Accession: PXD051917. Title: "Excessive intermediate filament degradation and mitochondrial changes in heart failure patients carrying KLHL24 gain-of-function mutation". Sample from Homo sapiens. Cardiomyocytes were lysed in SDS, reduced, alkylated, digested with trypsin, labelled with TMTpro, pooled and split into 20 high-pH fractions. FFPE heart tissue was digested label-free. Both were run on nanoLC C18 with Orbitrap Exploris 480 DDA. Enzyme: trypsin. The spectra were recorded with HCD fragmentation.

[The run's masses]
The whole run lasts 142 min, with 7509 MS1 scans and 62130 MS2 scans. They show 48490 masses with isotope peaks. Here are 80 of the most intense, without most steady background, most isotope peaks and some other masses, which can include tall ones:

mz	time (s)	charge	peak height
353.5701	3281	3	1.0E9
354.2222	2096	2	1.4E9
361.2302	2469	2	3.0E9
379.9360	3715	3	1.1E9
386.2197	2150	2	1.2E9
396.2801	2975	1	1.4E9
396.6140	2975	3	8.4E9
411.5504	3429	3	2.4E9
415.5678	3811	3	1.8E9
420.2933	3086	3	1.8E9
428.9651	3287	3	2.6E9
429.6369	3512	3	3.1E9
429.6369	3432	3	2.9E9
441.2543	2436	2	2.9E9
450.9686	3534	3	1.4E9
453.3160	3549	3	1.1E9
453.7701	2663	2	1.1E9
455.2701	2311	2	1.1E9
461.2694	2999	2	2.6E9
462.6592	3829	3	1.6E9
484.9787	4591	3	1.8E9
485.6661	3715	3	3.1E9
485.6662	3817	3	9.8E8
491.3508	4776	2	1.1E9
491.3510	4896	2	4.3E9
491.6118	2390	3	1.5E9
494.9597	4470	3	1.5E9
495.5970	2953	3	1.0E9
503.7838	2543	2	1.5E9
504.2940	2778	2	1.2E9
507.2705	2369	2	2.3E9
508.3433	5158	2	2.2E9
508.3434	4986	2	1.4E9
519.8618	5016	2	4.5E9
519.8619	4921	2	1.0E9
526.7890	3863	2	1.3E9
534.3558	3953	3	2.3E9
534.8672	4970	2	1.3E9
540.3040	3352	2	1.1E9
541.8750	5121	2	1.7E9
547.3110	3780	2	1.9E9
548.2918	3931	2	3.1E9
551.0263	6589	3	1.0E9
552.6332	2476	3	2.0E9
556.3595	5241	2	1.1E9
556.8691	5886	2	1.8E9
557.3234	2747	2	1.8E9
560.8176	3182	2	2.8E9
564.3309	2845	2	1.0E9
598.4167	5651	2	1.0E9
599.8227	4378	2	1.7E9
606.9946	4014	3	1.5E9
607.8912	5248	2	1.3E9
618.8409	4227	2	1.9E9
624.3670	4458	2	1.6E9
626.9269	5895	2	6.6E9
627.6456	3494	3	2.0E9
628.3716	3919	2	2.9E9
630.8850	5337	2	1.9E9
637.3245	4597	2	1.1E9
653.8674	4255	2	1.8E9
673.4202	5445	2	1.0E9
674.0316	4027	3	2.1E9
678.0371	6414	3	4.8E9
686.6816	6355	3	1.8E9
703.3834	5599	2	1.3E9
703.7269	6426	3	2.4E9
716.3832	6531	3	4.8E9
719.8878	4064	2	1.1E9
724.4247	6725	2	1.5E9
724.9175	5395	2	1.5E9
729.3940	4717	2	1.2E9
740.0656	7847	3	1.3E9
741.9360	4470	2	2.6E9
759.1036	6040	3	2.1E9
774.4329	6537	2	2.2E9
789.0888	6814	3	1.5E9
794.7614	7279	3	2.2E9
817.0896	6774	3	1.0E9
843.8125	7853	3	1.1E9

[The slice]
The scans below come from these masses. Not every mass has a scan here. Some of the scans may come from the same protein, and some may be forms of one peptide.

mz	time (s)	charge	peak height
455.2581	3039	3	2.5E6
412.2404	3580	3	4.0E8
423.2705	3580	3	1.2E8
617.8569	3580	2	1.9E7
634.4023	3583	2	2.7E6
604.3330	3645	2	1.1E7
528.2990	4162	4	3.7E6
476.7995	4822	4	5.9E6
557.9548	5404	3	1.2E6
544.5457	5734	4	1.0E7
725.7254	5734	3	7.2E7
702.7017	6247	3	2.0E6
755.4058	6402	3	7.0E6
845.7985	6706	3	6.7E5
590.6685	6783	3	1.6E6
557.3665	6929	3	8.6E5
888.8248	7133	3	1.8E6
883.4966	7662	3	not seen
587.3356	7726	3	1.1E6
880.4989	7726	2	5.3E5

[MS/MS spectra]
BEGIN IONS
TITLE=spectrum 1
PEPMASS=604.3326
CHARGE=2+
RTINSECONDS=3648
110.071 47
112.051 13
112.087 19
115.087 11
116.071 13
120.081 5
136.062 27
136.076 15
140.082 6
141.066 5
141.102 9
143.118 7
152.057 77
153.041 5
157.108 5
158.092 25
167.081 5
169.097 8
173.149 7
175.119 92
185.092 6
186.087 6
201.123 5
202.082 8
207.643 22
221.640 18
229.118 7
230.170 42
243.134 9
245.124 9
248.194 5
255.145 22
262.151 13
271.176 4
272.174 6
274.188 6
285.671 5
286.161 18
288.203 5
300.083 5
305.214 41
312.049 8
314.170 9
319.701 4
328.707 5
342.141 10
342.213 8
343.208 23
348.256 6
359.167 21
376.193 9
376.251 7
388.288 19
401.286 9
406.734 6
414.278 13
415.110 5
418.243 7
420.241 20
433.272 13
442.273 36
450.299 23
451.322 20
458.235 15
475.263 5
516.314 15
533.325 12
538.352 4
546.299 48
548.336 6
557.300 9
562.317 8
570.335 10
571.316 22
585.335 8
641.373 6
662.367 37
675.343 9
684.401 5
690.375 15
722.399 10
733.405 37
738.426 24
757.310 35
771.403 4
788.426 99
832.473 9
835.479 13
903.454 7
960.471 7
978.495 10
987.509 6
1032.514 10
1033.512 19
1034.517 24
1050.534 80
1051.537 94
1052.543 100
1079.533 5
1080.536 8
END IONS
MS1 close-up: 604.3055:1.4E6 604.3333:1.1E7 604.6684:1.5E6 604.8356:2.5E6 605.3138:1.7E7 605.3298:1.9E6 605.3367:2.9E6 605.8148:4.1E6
Fragment annotation:
* 175.119 = y1 +R
* 262.151 = y2 +S
* 376.193 = y3 +N
* 475.263 = y4 +V
* 546.299 = y5 +A
* 675.343 = y6 +E
* 788.426 = y7 +L
* 420.241 = b1 +(tmtpro)-D
* 533.325 = b2 +L
* 662.367 = b3 +E
* 733.405 = b4 +A
* 832.473 = b5 +V
* 157.108 = y1-H2O
* 158.092 = y1-NH3
* 245.124 = y2-NH3
* 359.167 = y3-NH3
* 458.235 = y4-NH3
* 771.403 = y7-NH3
* 314.170 = LEA internal
* 112.087 = immonium R-NH3
* 305.214 = intact tag
Interpretation: (tmtpro)-DLEAVNSR
Conf.: 99%

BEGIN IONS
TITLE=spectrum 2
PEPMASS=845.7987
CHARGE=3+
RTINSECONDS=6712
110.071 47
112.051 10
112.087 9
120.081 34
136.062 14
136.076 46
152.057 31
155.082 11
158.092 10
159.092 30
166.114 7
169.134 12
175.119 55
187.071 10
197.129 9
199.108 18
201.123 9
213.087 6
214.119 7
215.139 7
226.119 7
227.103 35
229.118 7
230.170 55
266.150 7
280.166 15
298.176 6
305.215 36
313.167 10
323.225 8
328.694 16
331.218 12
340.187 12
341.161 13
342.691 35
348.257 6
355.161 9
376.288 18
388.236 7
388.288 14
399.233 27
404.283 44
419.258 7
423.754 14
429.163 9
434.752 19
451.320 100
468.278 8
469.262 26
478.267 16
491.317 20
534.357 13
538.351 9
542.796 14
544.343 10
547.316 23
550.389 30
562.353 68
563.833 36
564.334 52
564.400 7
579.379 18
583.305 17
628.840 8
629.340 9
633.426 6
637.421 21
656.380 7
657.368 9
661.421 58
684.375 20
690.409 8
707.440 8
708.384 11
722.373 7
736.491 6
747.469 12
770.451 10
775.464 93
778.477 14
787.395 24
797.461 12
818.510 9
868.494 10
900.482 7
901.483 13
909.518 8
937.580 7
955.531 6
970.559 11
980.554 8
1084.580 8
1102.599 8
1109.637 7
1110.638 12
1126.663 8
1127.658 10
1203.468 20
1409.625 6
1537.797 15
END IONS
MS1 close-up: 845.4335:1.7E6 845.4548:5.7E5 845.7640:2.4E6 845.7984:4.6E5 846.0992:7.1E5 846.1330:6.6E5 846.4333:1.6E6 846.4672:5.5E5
Fragment annotation:
* 451.320 = y1 +K(tmtpro)
* 579.379 = y2 +Q
* 707.440 = y3 +Q
* 778.477 = y4 +A
* 909.518 = y5 +M
* 980.554 = y6 +A
* 419.258 = b1 +(tmtpro)-N
* 547.316 = b2 +Q
* 684.375 = b3 +H
* 342.691 = b3++
* 797.461 = b4 +L
* 399.233 = b4++
* 868.494 = b5 +A
* 434.752 = b5++
* 955.531 = b6 +S
* 478.267 = b6++
* 1102.599 = b7 +F
* 628.840 = b9++ +PG
* 562.353 = y2-NH3
* 690.409 = y3-NH3
* 469.262 = b6-H2O++
* 1084.580 = b7-H2O
* 542.796 = b7-H2O++
* 656.380 = a3
* 341.161 = PGW internal
* 110.071 = immonium H
* 120.081 = immonium F
* 159.092 = immonium W
* 305.215 = intact tag
* 629.340 = b9++ M+1
Interpretation: (tmtpro)-NQHLASFPGWLAMAQQK(tmtpro)
Conf.: 99%

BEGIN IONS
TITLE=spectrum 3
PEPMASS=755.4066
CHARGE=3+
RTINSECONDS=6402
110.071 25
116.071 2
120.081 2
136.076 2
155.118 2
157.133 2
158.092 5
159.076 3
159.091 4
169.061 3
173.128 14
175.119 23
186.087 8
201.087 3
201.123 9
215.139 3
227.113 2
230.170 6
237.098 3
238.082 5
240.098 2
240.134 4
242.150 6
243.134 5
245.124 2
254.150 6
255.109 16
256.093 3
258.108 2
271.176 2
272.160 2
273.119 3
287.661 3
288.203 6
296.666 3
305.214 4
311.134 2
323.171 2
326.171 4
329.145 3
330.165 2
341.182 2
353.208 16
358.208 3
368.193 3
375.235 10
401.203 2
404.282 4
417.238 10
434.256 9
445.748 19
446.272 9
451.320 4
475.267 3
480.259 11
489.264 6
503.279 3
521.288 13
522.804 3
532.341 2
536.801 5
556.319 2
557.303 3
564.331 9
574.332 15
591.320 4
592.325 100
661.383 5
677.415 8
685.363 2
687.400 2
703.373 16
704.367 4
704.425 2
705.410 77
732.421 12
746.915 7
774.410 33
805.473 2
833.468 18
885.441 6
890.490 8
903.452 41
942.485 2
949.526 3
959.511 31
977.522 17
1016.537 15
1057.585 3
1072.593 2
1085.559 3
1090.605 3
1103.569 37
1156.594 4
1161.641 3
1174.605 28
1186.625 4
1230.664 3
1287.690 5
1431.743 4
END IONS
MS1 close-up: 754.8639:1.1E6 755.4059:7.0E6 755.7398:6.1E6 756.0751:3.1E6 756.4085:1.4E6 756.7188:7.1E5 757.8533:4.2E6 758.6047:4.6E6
Fragment annotation:
* 175.119 = y1 +R
* 288.203 = y2 +I
* 375.235 = y3 +S
* 446.272 = y4 +A
* 574.332 = y5 +Q
* 703.373 = y6 +E
* 774.410 = y7 +A
* 903.452 = y8 +E
* 1016.537 = y9 +L
* 1103.569 = y10 +S
* 1174.605 = y11 +A
* 1287.690 = y12 +L
* 1431.743 = y14 +GS
* 434.256 = b1 +(tmtpro)-E
* 521.288 = b2 +S
* 592.325 = b3 +A
* 705.410 = b4 +I
* 833.468 = b5 +Q
* 890.490 = b6 +G
* 977.522 = b7 +S
* 1090.605 = b8 +L
* 1161.641 = b9 +A
* 158.092 = y1-NH3
* 271.176 = y2-NH3
* 358.208 = y3-NH3
* 556.319 = y5-H2O
* 557.303 = y5-NH3
* 685.363 = y6-H2O
* 885.441 = y8-H2O
* 1085.559 = y10-H2O
* 1156.594 = y11-H2O
* 503.279 = b2-H2O
* 687.400 = b4-H2O
* 959.511 = b7-H2O
* 1072.593 = b8-H2O
* 1230.664 = b10-H2O
* 564.331 = a3
* 677.415 = a4
* 805.473 = a5
* 949.526 = a7
* 159.076 = SA internal
* 173.128 = SL-CO internal
* 186.087 = QG internal
* 201.087 = EA internal
* 201.123 = SL internal
* 215.139 = LE-CO internal
* 240.098 = EQ-H2O internal
* 242.150 = IQ internal
* 243.134 = LE internal
* 254.150 = SAI-H2O internal
* 255.109 = QGS-H2O internal
* 258.108 = EQ internal
* 272.160 = SAI internal
* 273.119 = QGS internal
* 311.134 = AEQ-H2O internal
* 329.145 = AEQ internal
* 330.165 = SLE internal
* 401.203 = ASLE internal
* 305.214 = intact tag
Interpretation: (tmtpro)-ESAIQGSLASLEAEQASIR
Conf.: 99%

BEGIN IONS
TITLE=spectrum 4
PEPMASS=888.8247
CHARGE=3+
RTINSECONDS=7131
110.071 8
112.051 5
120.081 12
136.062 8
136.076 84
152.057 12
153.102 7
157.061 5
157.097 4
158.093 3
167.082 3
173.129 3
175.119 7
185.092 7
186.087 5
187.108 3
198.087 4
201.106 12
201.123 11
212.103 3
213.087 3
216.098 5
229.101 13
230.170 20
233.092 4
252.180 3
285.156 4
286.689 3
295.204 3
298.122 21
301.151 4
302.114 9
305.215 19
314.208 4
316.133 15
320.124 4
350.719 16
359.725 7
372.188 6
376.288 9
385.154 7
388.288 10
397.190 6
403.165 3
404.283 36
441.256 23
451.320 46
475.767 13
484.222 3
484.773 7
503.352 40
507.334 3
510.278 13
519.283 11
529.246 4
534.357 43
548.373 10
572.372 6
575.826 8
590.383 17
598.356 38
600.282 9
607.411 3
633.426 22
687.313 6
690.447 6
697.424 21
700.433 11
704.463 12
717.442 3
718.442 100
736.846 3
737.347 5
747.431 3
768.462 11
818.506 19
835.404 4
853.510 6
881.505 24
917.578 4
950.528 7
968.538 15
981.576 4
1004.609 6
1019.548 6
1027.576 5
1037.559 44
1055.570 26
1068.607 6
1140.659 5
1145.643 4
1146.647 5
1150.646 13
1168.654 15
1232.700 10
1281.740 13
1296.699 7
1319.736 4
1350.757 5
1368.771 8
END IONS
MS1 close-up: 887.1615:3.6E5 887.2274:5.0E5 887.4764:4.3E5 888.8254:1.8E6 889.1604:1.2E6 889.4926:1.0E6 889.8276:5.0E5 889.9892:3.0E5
Fragment annotation:
* 451.320 = y1 +K(tmtpro)
* 598.356 = y2 +M(ox)
* 697.424 = y3 +V
* 768.462 = y4 +A
* 981.576 = y6 +VN
* 1068.607 = y7 +S
* 1296.699 = y9 +PM
* 404.283 = b1 +(tmtpro)-V
* 503.352 = b2 +V
* 590.383 = b3 +S
* 718.442 = b4 +Q
* 881.505 = b5 +Y
* 968.538 = b6 +S
* 1055.570 = b7 +S
* 1168.654 = b8 +L
* 1281.740 = b9 +L
* 1368.771 = b10 +S
* 534.357 = y2-CH4SO
* 633.426 = y3-CH4SO
* 704.463 = y4-CH4SO
* 818.506 = y5-CH4SO
* 917.578 = y6-CH4SO
* 1004.609 = y7-CH4SO
* 1232.700 = y9-CH4SO
* 1319.736 = y10-CH4SO
* 572.372 = b3-H2O
* 700.433 = b4-H2O
* 950.528 = b6-H2O
* 1037.559 = b7-H2O
* 1150.646 = b8-H2O
* 1350.757 = b10-H2O
* 376.288 = a1
* 690.447 = a4
* 853.510 = a5
* 1027.576 = a7
* 1140.659 = a8
* 157.097 = SP-CO internal
* 158.093 = NA-CO internal
* 167.082 = SP-H2O internal
* 173.129 = SL-CO internal
* 185.092 = SP internal
* 186.087 = NA internal
* 187.108 = VS internal
* 198.087 = SQ-H2O internal
* 201.106 = PM-CO internal
* 201.123 = SL internal
* 216.098 = SQ internal
* 229.101 = PM internal
* 285.156 = VNA internal
* 298.122 = SPM-H2O internal
* 301.151 = SVN internal
* 314.208 = SLL internal
* 316.133 = SPM internal
* 372.188 = SVNA internal
* 403.165 = SPMS internal
* 529.246 = PMSVN internal
* 600.282 = PMSVNA internal
* 136.076 = immonium Y
* 305.215 = intact tag
Interpretation: (tmtpro)-VVSQYSSLLSPMSVNAVM(ox)K(tmtpro)
Conf.: 99%

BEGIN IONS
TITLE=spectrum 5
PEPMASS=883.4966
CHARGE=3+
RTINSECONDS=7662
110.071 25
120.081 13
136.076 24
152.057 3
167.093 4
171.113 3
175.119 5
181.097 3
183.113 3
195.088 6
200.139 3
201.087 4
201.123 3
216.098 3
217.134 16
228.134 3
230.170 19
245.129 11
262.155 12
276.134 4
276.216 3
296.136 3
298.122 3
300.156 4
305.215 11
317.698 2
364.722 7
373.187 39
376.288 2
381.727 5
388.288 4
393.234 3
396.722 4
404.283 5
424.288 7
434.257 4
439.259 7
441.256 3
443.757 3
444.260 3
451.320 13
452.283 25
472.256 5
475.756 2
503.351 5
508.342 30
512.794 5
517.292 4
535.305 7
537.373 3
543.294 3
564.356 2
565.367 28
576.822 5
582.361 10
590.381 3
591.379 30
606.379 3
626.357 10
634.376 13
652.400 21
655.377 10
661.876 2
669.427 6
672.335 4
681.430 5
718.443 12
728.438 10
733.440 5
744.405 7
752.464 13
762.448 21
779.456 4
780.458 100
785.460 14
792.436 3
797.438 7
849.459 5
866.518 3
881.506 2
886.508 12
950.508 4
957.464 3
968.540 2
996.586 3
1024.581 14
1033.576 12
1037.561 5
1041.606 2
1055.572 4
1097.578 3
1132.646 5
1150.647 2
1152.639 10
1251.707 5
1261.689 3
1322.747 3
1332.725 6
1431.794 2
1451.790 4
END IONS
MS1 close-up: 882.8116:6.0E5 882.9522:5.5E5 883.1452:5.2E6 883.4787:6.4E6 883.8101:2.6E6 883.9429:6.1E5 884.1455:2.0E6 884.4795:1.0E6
Against scan 4, the neutral mass is about 15.98 Da lighter. The peaks in common include scan 4's b1, b2, b3, b4, b5, b6, b7 and y1. Shifted by that mass: scan 4's y2 to 582.361, y3 to 681.430, y4 to 752.464.
Fragment annotation:
* 451.320 = y1 +K(tmtpro)
* 582.361 = y2 +M
* 681.430 = y3 +V
* 752.464 = y4 +A
* 866.518 = y5 +N
* 404.283 = b1 +(tmtpro)-V
* 503.351 = b2 +V
* 590.381 = b3 +S
* 718.443 = b4 +Q
* 881.506 = b5 +Y
* 968.540 = b6 +S
* 1055.572 = b7 +S
* 1037.561 = b7-H2O
* 1150.647 = b8-H2O
* 376.288 = a1
* 136.076 = immonium Y
* 305.215 = intact tag
Interpretation: (tmtpro)-VVSQYSSLLSPMSVNAVMK(tmtpro)
Conf.: 90%
Looks chimeric with: (tmtpro)-FLSQPFQVAEVFTGHM(ox)GK(tmtpro), 3+, precursor 883.14. Ions: y2 508.342, b2 565.367, b3 652.400, y3 655.377, b4 780.458, y4 792.436, y5 849.459, y6 950.508, b6 1024.581, y7 1097.578, b7 1152.639, b8 1251.707, b9 1322.747, b10 1451.790

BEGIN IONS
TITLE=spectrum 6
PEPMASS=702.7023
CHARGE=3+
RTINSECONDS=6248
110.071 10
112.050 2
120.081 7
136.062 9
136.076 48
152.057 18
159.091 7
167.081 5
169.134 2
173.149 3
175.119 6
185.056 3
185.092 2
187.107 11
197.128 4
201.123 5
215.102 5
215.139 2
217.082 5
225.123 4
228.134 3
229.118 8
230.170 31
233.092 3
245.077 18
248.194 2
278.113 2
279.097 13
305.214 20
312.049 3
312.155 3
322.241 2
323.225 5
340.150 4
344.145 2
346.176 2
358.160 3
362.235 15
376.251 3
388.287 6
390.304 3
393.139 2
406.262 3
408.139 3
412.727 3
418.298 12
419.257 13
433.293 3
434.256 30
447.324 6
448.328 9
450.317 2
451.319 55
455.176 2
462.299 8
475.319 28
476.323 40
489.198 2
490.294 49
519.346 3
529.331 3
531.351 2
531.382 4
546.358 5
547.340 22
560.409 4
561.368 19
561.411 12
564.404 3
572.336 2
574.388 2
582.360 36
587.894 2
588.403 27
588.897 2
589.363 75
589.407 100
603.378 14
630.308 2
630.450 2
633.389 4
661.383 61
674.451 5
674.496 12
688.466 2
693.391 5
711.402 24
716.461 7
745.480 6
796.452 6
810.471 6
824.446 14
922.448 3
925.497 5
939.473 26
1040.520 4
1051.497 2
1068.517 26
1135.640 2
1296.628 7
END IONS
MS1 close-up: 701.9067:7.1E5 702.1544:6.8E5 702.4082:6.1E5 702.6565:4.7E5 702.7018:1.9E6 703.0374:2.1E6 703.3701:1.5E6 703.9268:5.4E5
Fragment annotation:
* 451.319 = y1 +K(tmtpro)
* 582.360 = y2 +M
* 711.402 = y3 +E
* 810.471 = y4 +V
* 925.497 = y5 +D
* 434.256 = b1 +(tmtpro)-E
* 547.340 = b2 +L
* 661.383 = b3 +N
* 824.446 = b4 +Y
* 939.473 = b5 +D
* 1068.517 = b6 +E
* 1296.628 = b8 +LD
* 693.391 = y3-H2O
* 529.331 = b2-H2O
* 922.448 = b5-NH3
* 1051.497 = b6-NH3
* 406.262 = a1
* 519.346 = a2
* 633.389 = a3
* 796.452 = a4
* 1040.520 = a6
* 340.150 = DEL-H2O internal
* 344.145 = DVE internal
* 358.160 = DEL internal
* 393.139 = NYD internal
* 408.139 = YDE internal
* 136.076 = immonium Y
* 305.214 = intact tag
Interpretation: (tmtpro)-ELNYDELDVEMK(tmtpro)
Conf.: 99%

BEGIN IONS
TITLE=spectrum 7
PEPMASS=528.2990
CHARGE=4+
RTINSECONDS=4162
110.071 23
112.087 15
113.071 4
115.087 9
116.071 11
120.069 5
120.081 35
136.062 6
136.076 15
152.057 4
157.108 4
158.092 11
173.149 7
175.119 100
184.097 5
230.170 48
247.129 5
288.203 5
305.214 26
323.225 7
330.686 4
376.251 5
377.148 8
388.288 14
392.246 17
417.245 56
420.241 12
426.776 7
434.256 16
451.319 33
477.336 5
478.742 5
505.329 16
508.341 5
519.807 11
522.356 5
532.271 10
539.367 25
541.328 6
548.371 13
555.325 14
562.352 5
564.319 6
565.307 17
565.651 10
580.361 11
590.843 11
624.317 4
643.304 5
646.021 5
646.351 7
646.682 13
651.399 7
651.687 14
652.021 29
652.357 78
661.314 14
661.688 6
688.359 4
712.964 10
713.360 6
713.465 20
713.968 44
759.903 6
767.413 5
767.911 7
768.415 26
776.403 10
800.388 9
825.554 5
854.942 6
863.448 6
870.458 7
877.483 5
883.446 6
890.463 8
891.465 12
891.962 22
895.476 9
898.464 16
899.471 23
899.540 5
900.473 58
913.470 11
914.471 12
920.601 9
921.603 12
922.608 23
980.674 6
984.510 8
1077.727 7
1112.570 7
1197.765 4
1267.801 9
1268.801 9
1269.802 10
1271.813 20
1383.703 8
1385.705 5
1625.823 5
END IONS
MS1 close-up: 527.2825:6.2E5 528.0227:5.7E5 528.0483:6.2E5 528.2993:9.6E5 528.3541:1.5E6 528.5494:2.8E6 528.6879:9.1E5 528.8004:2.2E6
Fragment annotation:
* 175.119 = y1 +R
* 417.245 = y3 +LE
* 532.271 = y4 +D
* 661.314 = y5 +E
* 564.319 = y12+++
* 420.241 = b1 +(tmtpro)-D
* 426.776 = b2++ +K(tmtpro)
* 519.807 = b4++ +EG
* 555.325 = b5++ +A
* 590.843 = b6++ +A
* 646.021 = b12+++
* 157.108 = y1-H2O
* 158.092 = y1-NH3
* 643.304 = y5-H2O
* 800.388 = y6-NH3
* 913.470 = y7-NH3
* 984.510 = y8-NH3
* 1112.570 = y10-NH3
* 392.246 = a1
* 112.087 = immonium R-NH3
* 305.214 = intact tag
* 646.351 = b12+++ M+1
* 646.682 = b12+++ M+2
* 914.471 = y7-NH3 M+1
Interpretation: (tmtpro)-DK(tmtpro)EGAALREDLER
Conf.: 99%

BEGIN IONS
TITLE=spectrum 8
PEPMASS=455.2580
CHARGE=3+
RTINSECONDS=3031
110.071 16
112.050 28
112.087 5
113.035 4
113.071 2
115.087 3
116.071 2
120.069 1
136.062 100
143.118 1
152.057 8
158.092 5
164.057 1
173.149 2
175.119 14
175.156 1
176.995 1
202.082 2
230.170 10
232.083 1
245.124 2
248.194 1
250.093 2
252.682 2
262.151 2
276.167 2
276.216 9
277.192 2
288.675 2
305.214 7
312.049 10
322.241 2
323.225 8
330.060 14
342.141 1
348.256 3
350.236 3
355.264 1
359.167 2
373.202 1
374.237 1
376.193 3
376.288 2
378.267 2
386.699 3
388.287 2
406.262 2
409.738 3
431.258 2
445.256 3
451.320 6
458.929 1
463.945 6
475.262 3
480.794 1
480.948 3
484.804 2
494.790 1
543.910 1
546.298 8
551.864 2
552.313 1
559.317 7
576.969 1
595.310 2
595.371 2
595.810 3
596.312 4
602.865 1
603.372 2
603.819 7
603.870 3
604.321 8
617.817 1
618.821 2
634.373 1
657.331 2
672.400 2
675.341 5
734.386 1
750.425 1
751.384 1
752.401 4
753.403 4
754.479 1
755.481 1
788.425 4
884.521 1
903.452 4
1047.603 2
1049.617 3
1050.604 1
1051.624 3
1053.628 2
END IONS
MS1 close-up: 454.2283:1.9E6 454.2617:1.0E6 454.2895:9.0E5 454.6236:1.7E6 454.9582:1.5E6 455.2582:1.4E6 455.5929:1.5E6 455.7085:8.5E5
Compared with scan 1, the neutral mass is about 156.10 Da heavier. Recurring here: that scan's y1, y2, y3, y4, y5, y6 and y7.
Fragment annotation:
* 175.119 = y1 +R
* 262.151 = y2 +S
* 376.193 = y3 +N
* 475.262 = y4 +V
* 546.298 = y5 +A
* 675.341 = y6 +E
* 788.425 = y7 +L
* 903.452 = y8 +D
* 288.675 = b2++ +(tmtpro)-RD
* 409.738 = b4++ +LE
* 445.256 = b5++ +A
* 494.790 = b6++ +V
* 158.092 = y1-NH3
* 245.124 = y2-NH3
* 359.167 = y3-NH3
* 657.331 = y6-H2O
* 559.317 = b2-NH3
* 672.400 = b3-NH3
* 112.087 = immonium R-NH3
* 305.214 = intact tag
Interpretation: (tmtpro)-RDLEAVNSR
Conf.: 99%

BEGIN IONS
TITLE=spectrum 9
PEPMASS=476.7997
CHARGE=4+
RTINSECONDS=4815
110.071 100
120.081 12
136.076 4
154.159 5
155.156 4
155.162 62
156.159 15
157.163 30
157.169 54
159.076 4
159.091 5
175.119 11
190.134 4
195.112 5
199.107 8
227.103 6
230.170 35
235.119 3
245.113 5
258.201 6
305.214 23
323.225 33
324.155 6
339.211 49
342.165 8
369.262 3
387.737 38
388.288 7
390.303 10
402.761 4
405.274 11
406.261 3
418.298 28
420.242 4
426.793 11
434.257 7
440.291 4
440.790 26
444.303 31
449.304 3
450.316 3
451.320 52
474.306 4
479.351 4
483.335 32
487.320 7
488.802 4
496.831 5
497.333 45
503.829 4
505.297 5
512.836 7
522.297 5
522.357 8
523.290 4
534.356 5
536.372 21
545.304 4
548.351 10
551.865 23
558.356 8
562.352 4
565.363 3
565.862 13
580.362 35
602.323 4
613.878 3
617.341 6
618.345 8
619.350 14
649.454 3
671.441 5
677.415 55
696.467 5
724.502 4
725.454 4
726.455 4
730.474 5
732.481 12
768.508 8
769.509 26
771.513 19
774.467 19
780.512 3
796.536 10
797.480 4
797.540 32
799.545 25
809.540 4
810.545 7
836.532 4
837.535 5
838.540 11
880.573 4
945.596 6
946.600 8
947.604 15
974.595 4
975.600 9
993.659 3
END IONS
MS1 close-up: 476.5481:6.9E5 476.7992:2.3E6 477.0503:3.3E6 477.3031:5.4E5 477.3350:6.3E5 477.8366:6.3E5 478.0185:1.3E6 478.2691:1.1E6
Fragment annotation: no assignments
Interpretation: unknown

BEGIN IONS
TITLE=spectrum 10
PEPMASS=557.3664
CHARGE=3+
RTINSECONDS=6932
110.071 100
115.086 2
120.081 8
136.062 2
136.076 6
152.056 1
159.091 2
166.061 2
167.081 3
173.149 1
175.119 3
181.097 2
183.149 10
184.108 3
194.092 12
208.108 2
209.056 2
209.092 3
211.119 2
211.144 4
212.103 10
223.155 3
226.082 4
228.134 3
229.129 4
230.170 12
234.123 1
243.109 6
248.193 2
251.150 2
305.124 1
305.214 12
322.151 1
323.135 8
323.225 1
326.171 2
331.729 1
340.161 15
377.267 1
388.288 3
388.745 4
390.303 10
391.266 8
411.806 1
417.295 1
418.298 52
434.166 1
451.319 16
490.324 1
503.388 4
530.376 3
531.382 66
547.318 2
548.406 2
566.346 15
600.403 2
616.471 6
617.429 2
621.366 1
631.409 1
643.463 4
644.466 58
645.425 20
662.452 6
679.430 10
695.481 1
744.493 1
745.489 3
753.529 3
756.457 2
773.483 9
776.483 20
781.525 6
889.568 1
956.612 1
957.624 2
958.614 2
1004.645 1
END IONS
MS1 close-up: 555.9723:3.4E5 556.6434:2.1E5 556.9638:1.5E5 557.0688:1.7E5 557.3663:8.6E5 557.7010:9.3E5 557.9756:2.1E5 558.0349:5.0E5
Fragment annotation:
* 451.319 = y1 +K(tmtpro)
* 566.346 = y2 +D
* 679.430 = y3 +L
* 776.483 = y4 +P
* 388.745 = y4++
* 889.568 = y5 +L
* 418.298 = b1 +(tmtpro)-L
* 531.382 = b2 +L
* 644.466 = b3 +I
* 781.525 = b4 +H
* 391.266 = b4++
* 390.303 = a1
* 503.388 = a2
* 616.471 = a3
* 753.529 = a4
* 183.149 = LP-CO internal
* 211.144 = LP internal
* 223.155 = IH-CO internal
* 251.150 = IH internal
* 326.171 = PLD internal
* 110.071 = immonium H
* 305.214 = intact tag
Interpretation: (tmtpro)-LLIHLPLDK(tmtpro)
Conf.: 99%

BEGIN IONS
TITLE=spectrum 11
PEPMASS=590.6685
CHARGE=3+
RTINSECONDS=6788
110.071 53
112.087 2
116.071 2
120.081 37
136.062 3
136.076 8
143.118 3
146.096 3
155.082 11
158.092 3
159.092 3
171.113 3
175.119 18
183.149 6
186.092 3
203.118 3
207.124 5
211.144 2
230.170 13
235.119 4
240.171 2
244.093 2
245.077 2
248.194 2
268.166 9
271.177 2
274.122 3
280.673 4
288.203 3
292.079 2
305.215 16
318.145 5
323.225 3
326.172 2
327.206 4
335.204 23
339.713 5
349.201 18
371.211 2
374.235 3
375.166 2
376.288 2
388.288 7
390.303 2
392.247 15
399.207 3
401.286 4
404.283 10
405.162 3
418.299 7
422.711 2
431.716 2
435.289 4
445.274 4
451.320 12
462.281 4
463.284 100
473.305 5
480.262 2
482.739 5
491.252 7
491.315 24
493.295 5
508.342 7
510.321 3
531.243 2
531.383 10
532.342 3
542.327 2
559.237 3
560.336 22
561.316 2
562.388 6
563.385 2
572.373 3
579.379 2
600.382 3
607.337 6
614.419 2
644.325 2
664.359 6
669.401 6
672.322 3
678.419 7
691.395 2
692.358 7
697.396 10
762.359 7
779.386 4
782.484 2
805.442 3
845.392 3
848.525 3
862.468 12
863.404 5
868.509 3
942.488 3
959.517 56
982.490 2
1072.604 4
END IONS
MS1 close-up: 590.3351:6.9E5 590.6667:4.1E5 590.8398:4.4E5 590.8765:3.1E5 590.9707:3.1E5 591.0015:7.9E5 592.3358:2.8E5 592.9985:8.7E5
Fragment annotation:
* 175.119 = y1 +R
* 288.203 = y2 +L
* 401.286 = y3 +L
* 561.316 = y4 +C(cam)
* 692.358 = y5 +M
* 805.442 = y6 +L
* 862.468 = y7 +G
* 959.517 = y8 +P
* 480.262 = y8++
* 1072.604 = y9 +L
* 392.247 = b1 +(tmtpro)-S
* 463.284 = b2 +A
* 560.336 = b3 +P
* 697.396 = b4 +H
* 349.201 = b4++
* 158.092 = y1-NH3
* 271.177 = y2-NH3
* 942.488 = y8-NH3
* 445.274 = b2-H2O
* 542.327 = b3-H2O
* 435.289 = a2
* 532.342 = a3
* 669.401 = a4
* 143.118 = GL-CO internal
* 155.082 = PG internal
* 171.113 = GL internal
* 183.149 = LP-CO internal
* 207.124 = PH-CO internal
* 211.144 = LP internal
* 235.119 = PH internal
* 268.166 = LPG internal
* 274.122 = C(cam)L internal
* 292.079 = MC(cam) internal
* 399.207 = PGLM internal
* 405.162 = LMC(cam) internal
* 559.237 = PGLMC(cam) internal
* 672.322 = PGLMC(cam)L internal
* 110.071 = immonium H
* 112.087 = immonium R-NH3
* 305.215 = intact tag
Interpretation: (tmtpro)-SAPHLPGLMC(cam)LLR isolated at M+1
Conf.: 99%

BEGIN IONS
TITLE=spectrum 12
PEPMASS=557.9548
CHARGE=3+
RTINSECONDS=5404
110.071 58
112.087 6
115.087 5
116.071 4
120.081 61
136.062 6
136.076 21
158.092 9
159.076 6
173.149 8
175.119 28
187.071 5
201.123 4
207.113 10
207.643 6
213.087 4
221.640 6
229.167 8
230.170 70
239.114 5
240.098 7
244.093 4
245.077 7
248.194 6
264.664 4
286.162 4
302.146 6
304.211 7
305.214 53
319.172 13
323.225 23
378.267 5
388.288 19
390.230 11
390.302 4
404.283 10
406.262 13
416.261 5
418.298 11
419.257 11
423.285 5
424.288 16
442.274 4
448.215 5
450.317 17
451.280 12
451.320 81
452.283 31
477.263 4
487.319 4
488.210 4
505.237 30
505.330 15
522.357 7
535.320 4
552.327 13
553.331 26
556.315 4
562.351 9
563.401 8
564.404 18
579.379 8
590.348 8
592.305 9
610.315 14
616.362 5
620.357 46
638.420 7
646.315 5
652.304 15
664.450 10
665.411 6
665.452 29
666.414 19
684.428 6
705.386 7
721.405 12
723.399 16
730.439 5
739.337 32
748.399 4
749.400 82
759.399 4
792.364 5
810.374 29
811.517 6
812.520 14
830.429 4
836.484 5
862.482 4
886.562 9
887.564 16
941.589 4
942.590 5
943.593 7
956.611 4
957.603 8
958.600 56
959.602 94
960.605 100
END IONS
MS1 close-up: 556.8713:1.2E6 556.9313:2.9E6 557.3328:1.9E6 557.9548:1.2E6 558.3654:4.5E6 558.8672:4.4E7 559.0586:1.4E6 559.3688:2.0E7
Fragment annotation:
* 175.119 = y1 +R
* 319.172 = y3 +GS
* 448.215 = y4 +E
* 505.237 = y5 +G
* 652.304 = y6 +F
* 739.337 = y7 +S
* 810.374 = y8 +A
* 406.262 = b1 +(tmtpro)-T
* 505.330 = b2 +V
* 620.357 = b3 +D
* 749.400 = b4 +E
* 862.482 = b5 +I
* 158.092 = y1-NH3
* 302.146 = y3-NH3
* 488.210 = y5-NH3
* 792.364 = y8-H2O
* 487.319 = b2-H2O
* 378.267 = a1
* 721.405 = a4
* 244.093 = GEG internal
* 112.087 = immonium R-NH3
* 120.081 = immonium F
* 305.214 = intact tag
Interpretation: (tmtpro)-TVDEIASFGEGSR
Conf.: 99%

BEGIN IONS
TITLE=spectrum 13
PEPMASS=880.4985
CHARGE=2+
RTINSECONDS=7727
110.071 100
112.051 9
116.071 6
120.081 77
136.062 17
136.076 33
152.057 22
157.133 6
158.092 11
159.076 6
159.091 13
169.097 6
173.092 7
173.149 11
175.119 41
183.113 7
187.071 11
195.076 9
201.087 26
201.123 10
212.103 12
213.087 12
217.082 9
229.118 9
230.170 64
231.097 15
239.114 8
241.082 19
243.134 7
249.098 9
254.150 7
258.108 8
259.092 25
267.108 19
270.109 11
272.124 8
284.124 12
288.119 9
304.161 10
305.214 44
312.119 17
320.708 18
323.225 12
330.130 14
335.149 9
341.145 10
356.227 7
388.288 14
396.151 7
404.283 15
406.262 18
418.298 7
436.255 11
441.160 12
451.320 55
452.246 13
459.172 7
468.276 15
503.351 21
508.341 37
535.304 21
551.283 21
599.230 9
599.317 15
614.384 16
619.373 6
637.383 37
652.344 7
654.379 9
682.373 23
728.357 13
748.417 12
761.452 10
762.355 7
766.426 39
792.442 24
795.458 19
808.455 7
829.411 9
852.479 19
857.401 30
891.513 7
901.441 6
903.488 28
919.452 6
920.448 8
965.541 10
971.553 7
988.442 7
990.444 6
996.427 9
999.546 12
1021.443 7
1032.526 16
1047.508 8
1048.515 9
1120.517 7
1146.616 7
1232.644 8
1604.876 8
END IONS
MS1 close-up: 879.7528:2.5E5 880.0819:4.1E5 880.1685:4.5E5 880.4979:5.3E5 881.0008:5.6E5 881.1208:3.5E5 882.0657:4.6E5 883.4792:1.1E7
Fragment annotation:
* 451.320 = y1 +K(tmtpro)
* 614.384 = y2 +Y
* 761.452 = y3 +F
* 965.541 = y5 +GF
* 406.262 = b1 +(tmtpro)-T
* 535.304 = b2 +E
* 682.373 = b3 +F
* 795.458 = b4 +L
* 852.479 = b5 +G
* 999.546 = b6 +F
* 1146.616 = b7 +F
* 654.379 = a3
* 971.553 = a6
* 120.081 = immonium F
* 136.076 = immonium Y
* 305.214 = intact tag
Interpretation: (tmtpro)-TEFLGFFYK(tmtpro)
Conf.: 99%

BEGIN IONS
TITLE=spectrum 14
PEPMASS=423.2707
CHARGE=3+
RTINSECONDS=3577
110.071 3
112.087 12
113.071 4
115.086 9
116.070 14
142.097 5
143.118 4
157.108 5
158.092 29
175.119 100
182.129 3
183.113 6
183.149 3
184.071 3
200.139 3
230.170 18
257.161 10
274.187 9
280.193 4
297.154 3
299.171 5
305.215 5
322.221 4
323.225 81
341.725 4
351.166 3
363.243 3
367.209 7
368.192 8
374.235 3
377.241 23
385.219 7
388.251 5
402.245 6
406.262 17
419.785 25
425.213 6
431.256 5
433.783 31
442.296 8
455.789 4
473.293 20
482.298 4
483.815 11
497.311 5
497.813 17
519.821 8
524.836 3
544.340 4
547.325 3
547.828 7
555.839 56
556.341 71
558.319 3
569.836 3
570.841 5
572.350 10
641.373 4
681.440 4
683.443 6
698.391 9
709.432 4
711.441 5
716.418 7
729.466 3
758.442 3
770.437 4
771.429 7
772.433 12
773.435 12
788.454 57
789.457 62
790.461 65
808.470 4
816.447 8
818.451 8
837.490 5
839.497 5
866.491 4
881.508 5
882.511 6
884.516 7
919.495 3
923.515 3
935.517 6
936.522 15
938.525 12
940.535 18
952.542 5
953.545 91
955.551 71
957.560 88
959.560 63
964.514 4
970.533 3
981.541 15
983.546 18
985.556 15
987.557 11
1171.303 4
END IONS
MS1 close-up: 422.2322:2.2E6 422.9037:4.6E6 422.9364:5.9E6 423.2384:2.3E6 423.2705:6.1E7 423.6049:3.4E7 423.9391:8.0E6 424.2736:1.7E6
Fragment annotation:
* 175.119 = y1 +R
* 274.187 = y2 +V
* 442.296 = y7++
* 385.219 = b3 +RDI
* 377.241 = b6++ +LRV
* 497.813 = b8++ +QL
* 157.108 = y1-H2O
* 158.092 = y1-NH3
* 257.161 = y2-NH3
* 433.783 = y7-NH3++
* 367.209 = b3-H2O
* 368.192 = b3-NH3
* 112.087 = immonium R-NH3
Interpretation: RDILRVQLVR
Conf.: 95%

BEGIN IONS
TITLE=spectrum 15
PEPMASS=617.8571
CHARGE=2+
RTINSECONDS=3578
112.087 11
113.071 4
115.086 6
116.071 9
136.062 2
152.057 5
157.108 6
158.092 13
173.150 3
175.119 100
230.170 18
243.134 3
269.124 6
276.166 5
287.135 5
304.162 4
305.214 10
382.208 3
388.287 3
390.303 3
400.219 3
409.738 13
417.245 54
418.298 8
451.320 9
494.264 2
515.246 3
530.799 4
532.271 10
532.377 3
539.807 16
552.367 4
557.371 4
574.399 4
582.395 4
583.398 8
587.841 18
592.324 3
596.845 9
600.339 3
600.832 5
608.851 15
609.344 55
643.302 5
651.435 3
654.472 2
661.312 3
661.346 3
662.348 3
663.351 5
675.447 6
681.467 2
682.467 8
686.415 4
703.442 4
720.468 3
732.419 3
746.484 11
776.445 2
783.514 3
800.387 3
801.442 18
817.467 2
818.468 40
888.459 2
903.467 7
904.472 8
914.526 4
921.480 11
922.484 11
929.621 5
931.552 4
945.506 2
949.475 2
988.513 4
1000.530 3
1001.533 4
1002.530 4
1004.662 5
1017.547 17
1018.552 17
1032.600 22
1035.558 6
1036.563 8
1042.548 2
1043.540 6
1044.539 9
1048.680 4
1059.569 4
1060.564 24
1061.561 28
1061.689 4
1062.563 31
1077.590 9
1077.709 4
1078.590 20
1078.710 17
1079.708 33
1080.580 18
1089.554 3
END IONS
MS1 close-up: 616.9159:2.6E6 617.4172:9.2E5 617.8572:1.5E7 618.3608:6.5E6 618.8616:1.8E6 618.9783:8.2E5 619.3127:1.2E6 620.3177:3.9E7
Against scan 7, the neutral mass is about 875.47 Da lighter. Shared peaks include scan 7's y1, y3, y4 and y5.
Fragment annotation:
* 175.119 = y1 +R
* 304.162 = y2 +E
* 417.245 = y3 +L
* 532.271 = y4 +D
* 661.312 = y5 +E
* 418.298 = b1 +(tmtpro)-L
* 574.399 = b2 +R
* 703.442 = b3 +E
* 818.468 = b4 +D
* 409.738 = b4++
* 931.552 = b5 +L
* 530.799 = b6++ +E
* 157.108 = y1-H2O
* 158.092 = y1-NH3
* 287.135 = y2-NH3
* 400.219 = y3-NH3
* 515.246 = y4-NH3
* 643.302 = y5-H2O
* 800.387 = y6-NH3
* 557.371 = b2-NH3
* 686.415 = b3-NH3
* 801.442 = b4-NH3
* 914.526 = b5-NH3
* 390.303 = a1
* 675.447 = a3
* 608.851 = p-H2O++
* 609.344 = p-NH3++
* 243.134 = LE internal
* 112.087 = immonium R-NH3
* 305.214 = intact tag
Interpretation: (tmtpro)-LREDLER
Conf.: 99%

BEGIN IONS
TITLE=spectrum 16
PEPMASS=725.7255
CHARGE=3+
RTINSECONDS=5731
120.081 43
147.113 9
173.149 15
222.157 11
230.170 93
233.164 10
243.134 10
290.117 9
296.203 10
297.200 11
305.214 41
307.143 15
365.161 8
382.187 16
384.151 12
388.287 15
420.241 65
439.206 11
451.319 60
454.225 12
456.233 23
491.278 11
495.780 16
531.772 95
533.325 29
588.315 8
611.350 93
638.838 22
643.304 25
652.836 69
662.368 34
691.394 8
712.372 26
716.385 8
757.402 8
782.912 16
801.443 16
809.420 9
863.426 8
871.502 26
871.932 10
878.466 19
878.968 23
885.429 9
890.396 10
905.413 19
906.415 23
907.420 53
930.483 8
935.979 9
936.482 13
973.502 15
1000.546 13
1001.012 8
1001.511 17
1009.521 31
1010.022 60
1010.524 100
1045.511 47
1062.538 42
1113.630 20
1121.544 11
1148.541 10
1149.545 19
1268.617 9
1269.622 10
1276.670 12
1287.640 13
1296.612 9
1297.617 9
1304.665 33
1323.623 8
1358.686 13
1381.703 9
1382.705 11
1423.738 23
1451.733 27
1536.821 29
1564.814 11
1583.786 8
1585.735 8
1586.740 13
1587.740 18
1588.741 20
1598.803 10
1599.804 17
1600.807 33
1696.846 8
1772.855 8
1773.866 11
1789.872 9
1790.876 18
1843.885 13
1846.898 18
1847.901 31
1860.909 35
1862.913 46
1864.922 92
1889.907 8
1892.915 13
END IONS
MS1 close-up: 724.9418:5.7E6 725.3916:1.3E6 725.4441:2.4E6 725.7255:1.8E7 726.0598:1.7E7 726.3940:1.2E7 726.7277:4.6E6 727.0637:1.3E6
Fragment annotation:
* 451.319 = y1 +K(tmtpro)
* 611.350 = y2 +C(cam)
* 871.502 = y4 +FI
* 1000.546 = y5 +E
* 1113.630 = y6 +I
* 757.402 = y9++ +RED
* 878.466 = y11++ +IE
* 420.241 = b1 +(tmtpro)-D
* 533.325 = b2 +I
* 662.368 = b3 +E
* 1062.538 = b6 +RED
* 531.772 = b6++
* 588.315 = b7++ +I
* 1304.665 = b8 +E
* 652.836 = b8++
* 1451.733 = b9 +F
* 1564.814 = b10 +I
* 782.912 = b10++
* 801.443 = b4-NH3
* 930.483 = b5-NH3
* 1045.511 = b6-NH3
* 1287.640 = b8-NH3
* 1276.670 = a8
* 1423.738 = a9
* 1536.821 = a10
* 120.081 = immonium F
* 305.214 = intact tag
* 878.968 = y11++ M+1
Interpretation: (tmtpro)-DIEREDIEFIC(cam)K(tmtpro)
Conf.: 99%

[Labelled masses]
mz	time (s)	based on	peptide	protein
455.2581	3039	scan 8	(tmtpro)-RDLEAVNSR	CCDC167
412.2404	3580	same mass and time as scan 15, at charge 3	(tmtpro)-LREDLER	FYCO1 (or a close relative)
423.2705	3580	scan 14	RDILRVQLVR	FRYL
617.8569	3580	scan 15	(tmtpro)-LREDLER	FYCO1 (or a close relative)
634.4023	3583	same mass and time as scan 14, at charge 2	RDILRVQLVR	FRYL
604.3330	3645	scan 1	(tmtpro)-DLEAVNSR	CCDC167
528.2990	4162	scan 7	(tmtpro)-DK(tmtpro)EGAALREDLER	FYCO1
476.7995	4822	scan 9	unlabelled	-
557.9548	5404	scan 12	(tmtpro)-TVDEIASFGEGSR	FYCO1
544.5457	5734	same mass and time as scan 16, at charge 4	(tmtpro)-DIEREDIEFIC(cam)K(tmtpro)	CCT4
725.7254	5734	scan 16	(tmtpro)-DIEREDIEFIC(cam)K(tmtpro)	CCT4
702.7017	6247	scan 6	(tmtpro)-ELNYDELDVEMK(tmtpro)	BBS9
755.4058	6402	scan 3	(tmtpro)-ESAIQGSLASLEAEQASIR	FYCO1
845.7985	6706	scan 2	(tmtpro)-NQHLASFPGWLAMAQQK(tmtpro)	FYCO1
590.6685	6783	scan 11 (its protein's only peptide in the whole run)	(tmtpro)-SAPHLPGLMC(cam)LLR isolated at M+1	PELP1 (rests on one peptide)
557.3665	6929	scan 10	(tmtpro)-LLIHLPLDK(tmtpro)	FRYL
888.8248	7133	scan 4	(tmtpro)-VVSQYSSLLSPMSVNAVM(ox)K(tmtpro)	CCT4
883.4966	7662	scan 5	(tmtpro)-VVSQYSSLLSPMSVNAVMK(tmtpro)	CCT4
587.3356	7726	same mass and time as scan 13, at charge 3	(tmtpro)-TEFLGFFYK(tmtpro)	PPP4R3A
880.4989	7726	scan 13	(tmtpro)-TEFLGFFYK(tmtpro)	PPP4R3A

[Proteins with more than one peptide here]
- Scans 1 and 8: 2 peptides of Coiled-coil domain-containing protein 167 (CCDC167, Q9P0B6). These scans cover residues 27-35 of its 97 residues.
- Scans 2, 3, 7, 12 and 15: 5 peptides of FYVE and coiled-coil domain-containing protein 1 (FYCO1, Q9BQS8). These scans cover residues 362-378, 653-671, 1078-1090 and 1353-1365 of its 1478 residues. 1 of the peptides could also come from a close relative.
- Scans 4, 5 and 16: 2 peptides of T-complex protein 1 subunit delta (CCT4, P50991). These scans cover residues 175-193 and 327-338 of its 539 residues.
- Scans 10 and 14: 2 peptides of Protein furry homolog-like (FRYL, O94915). These scans cover residues 976-985 and 2029-2037 of its 3013 residues.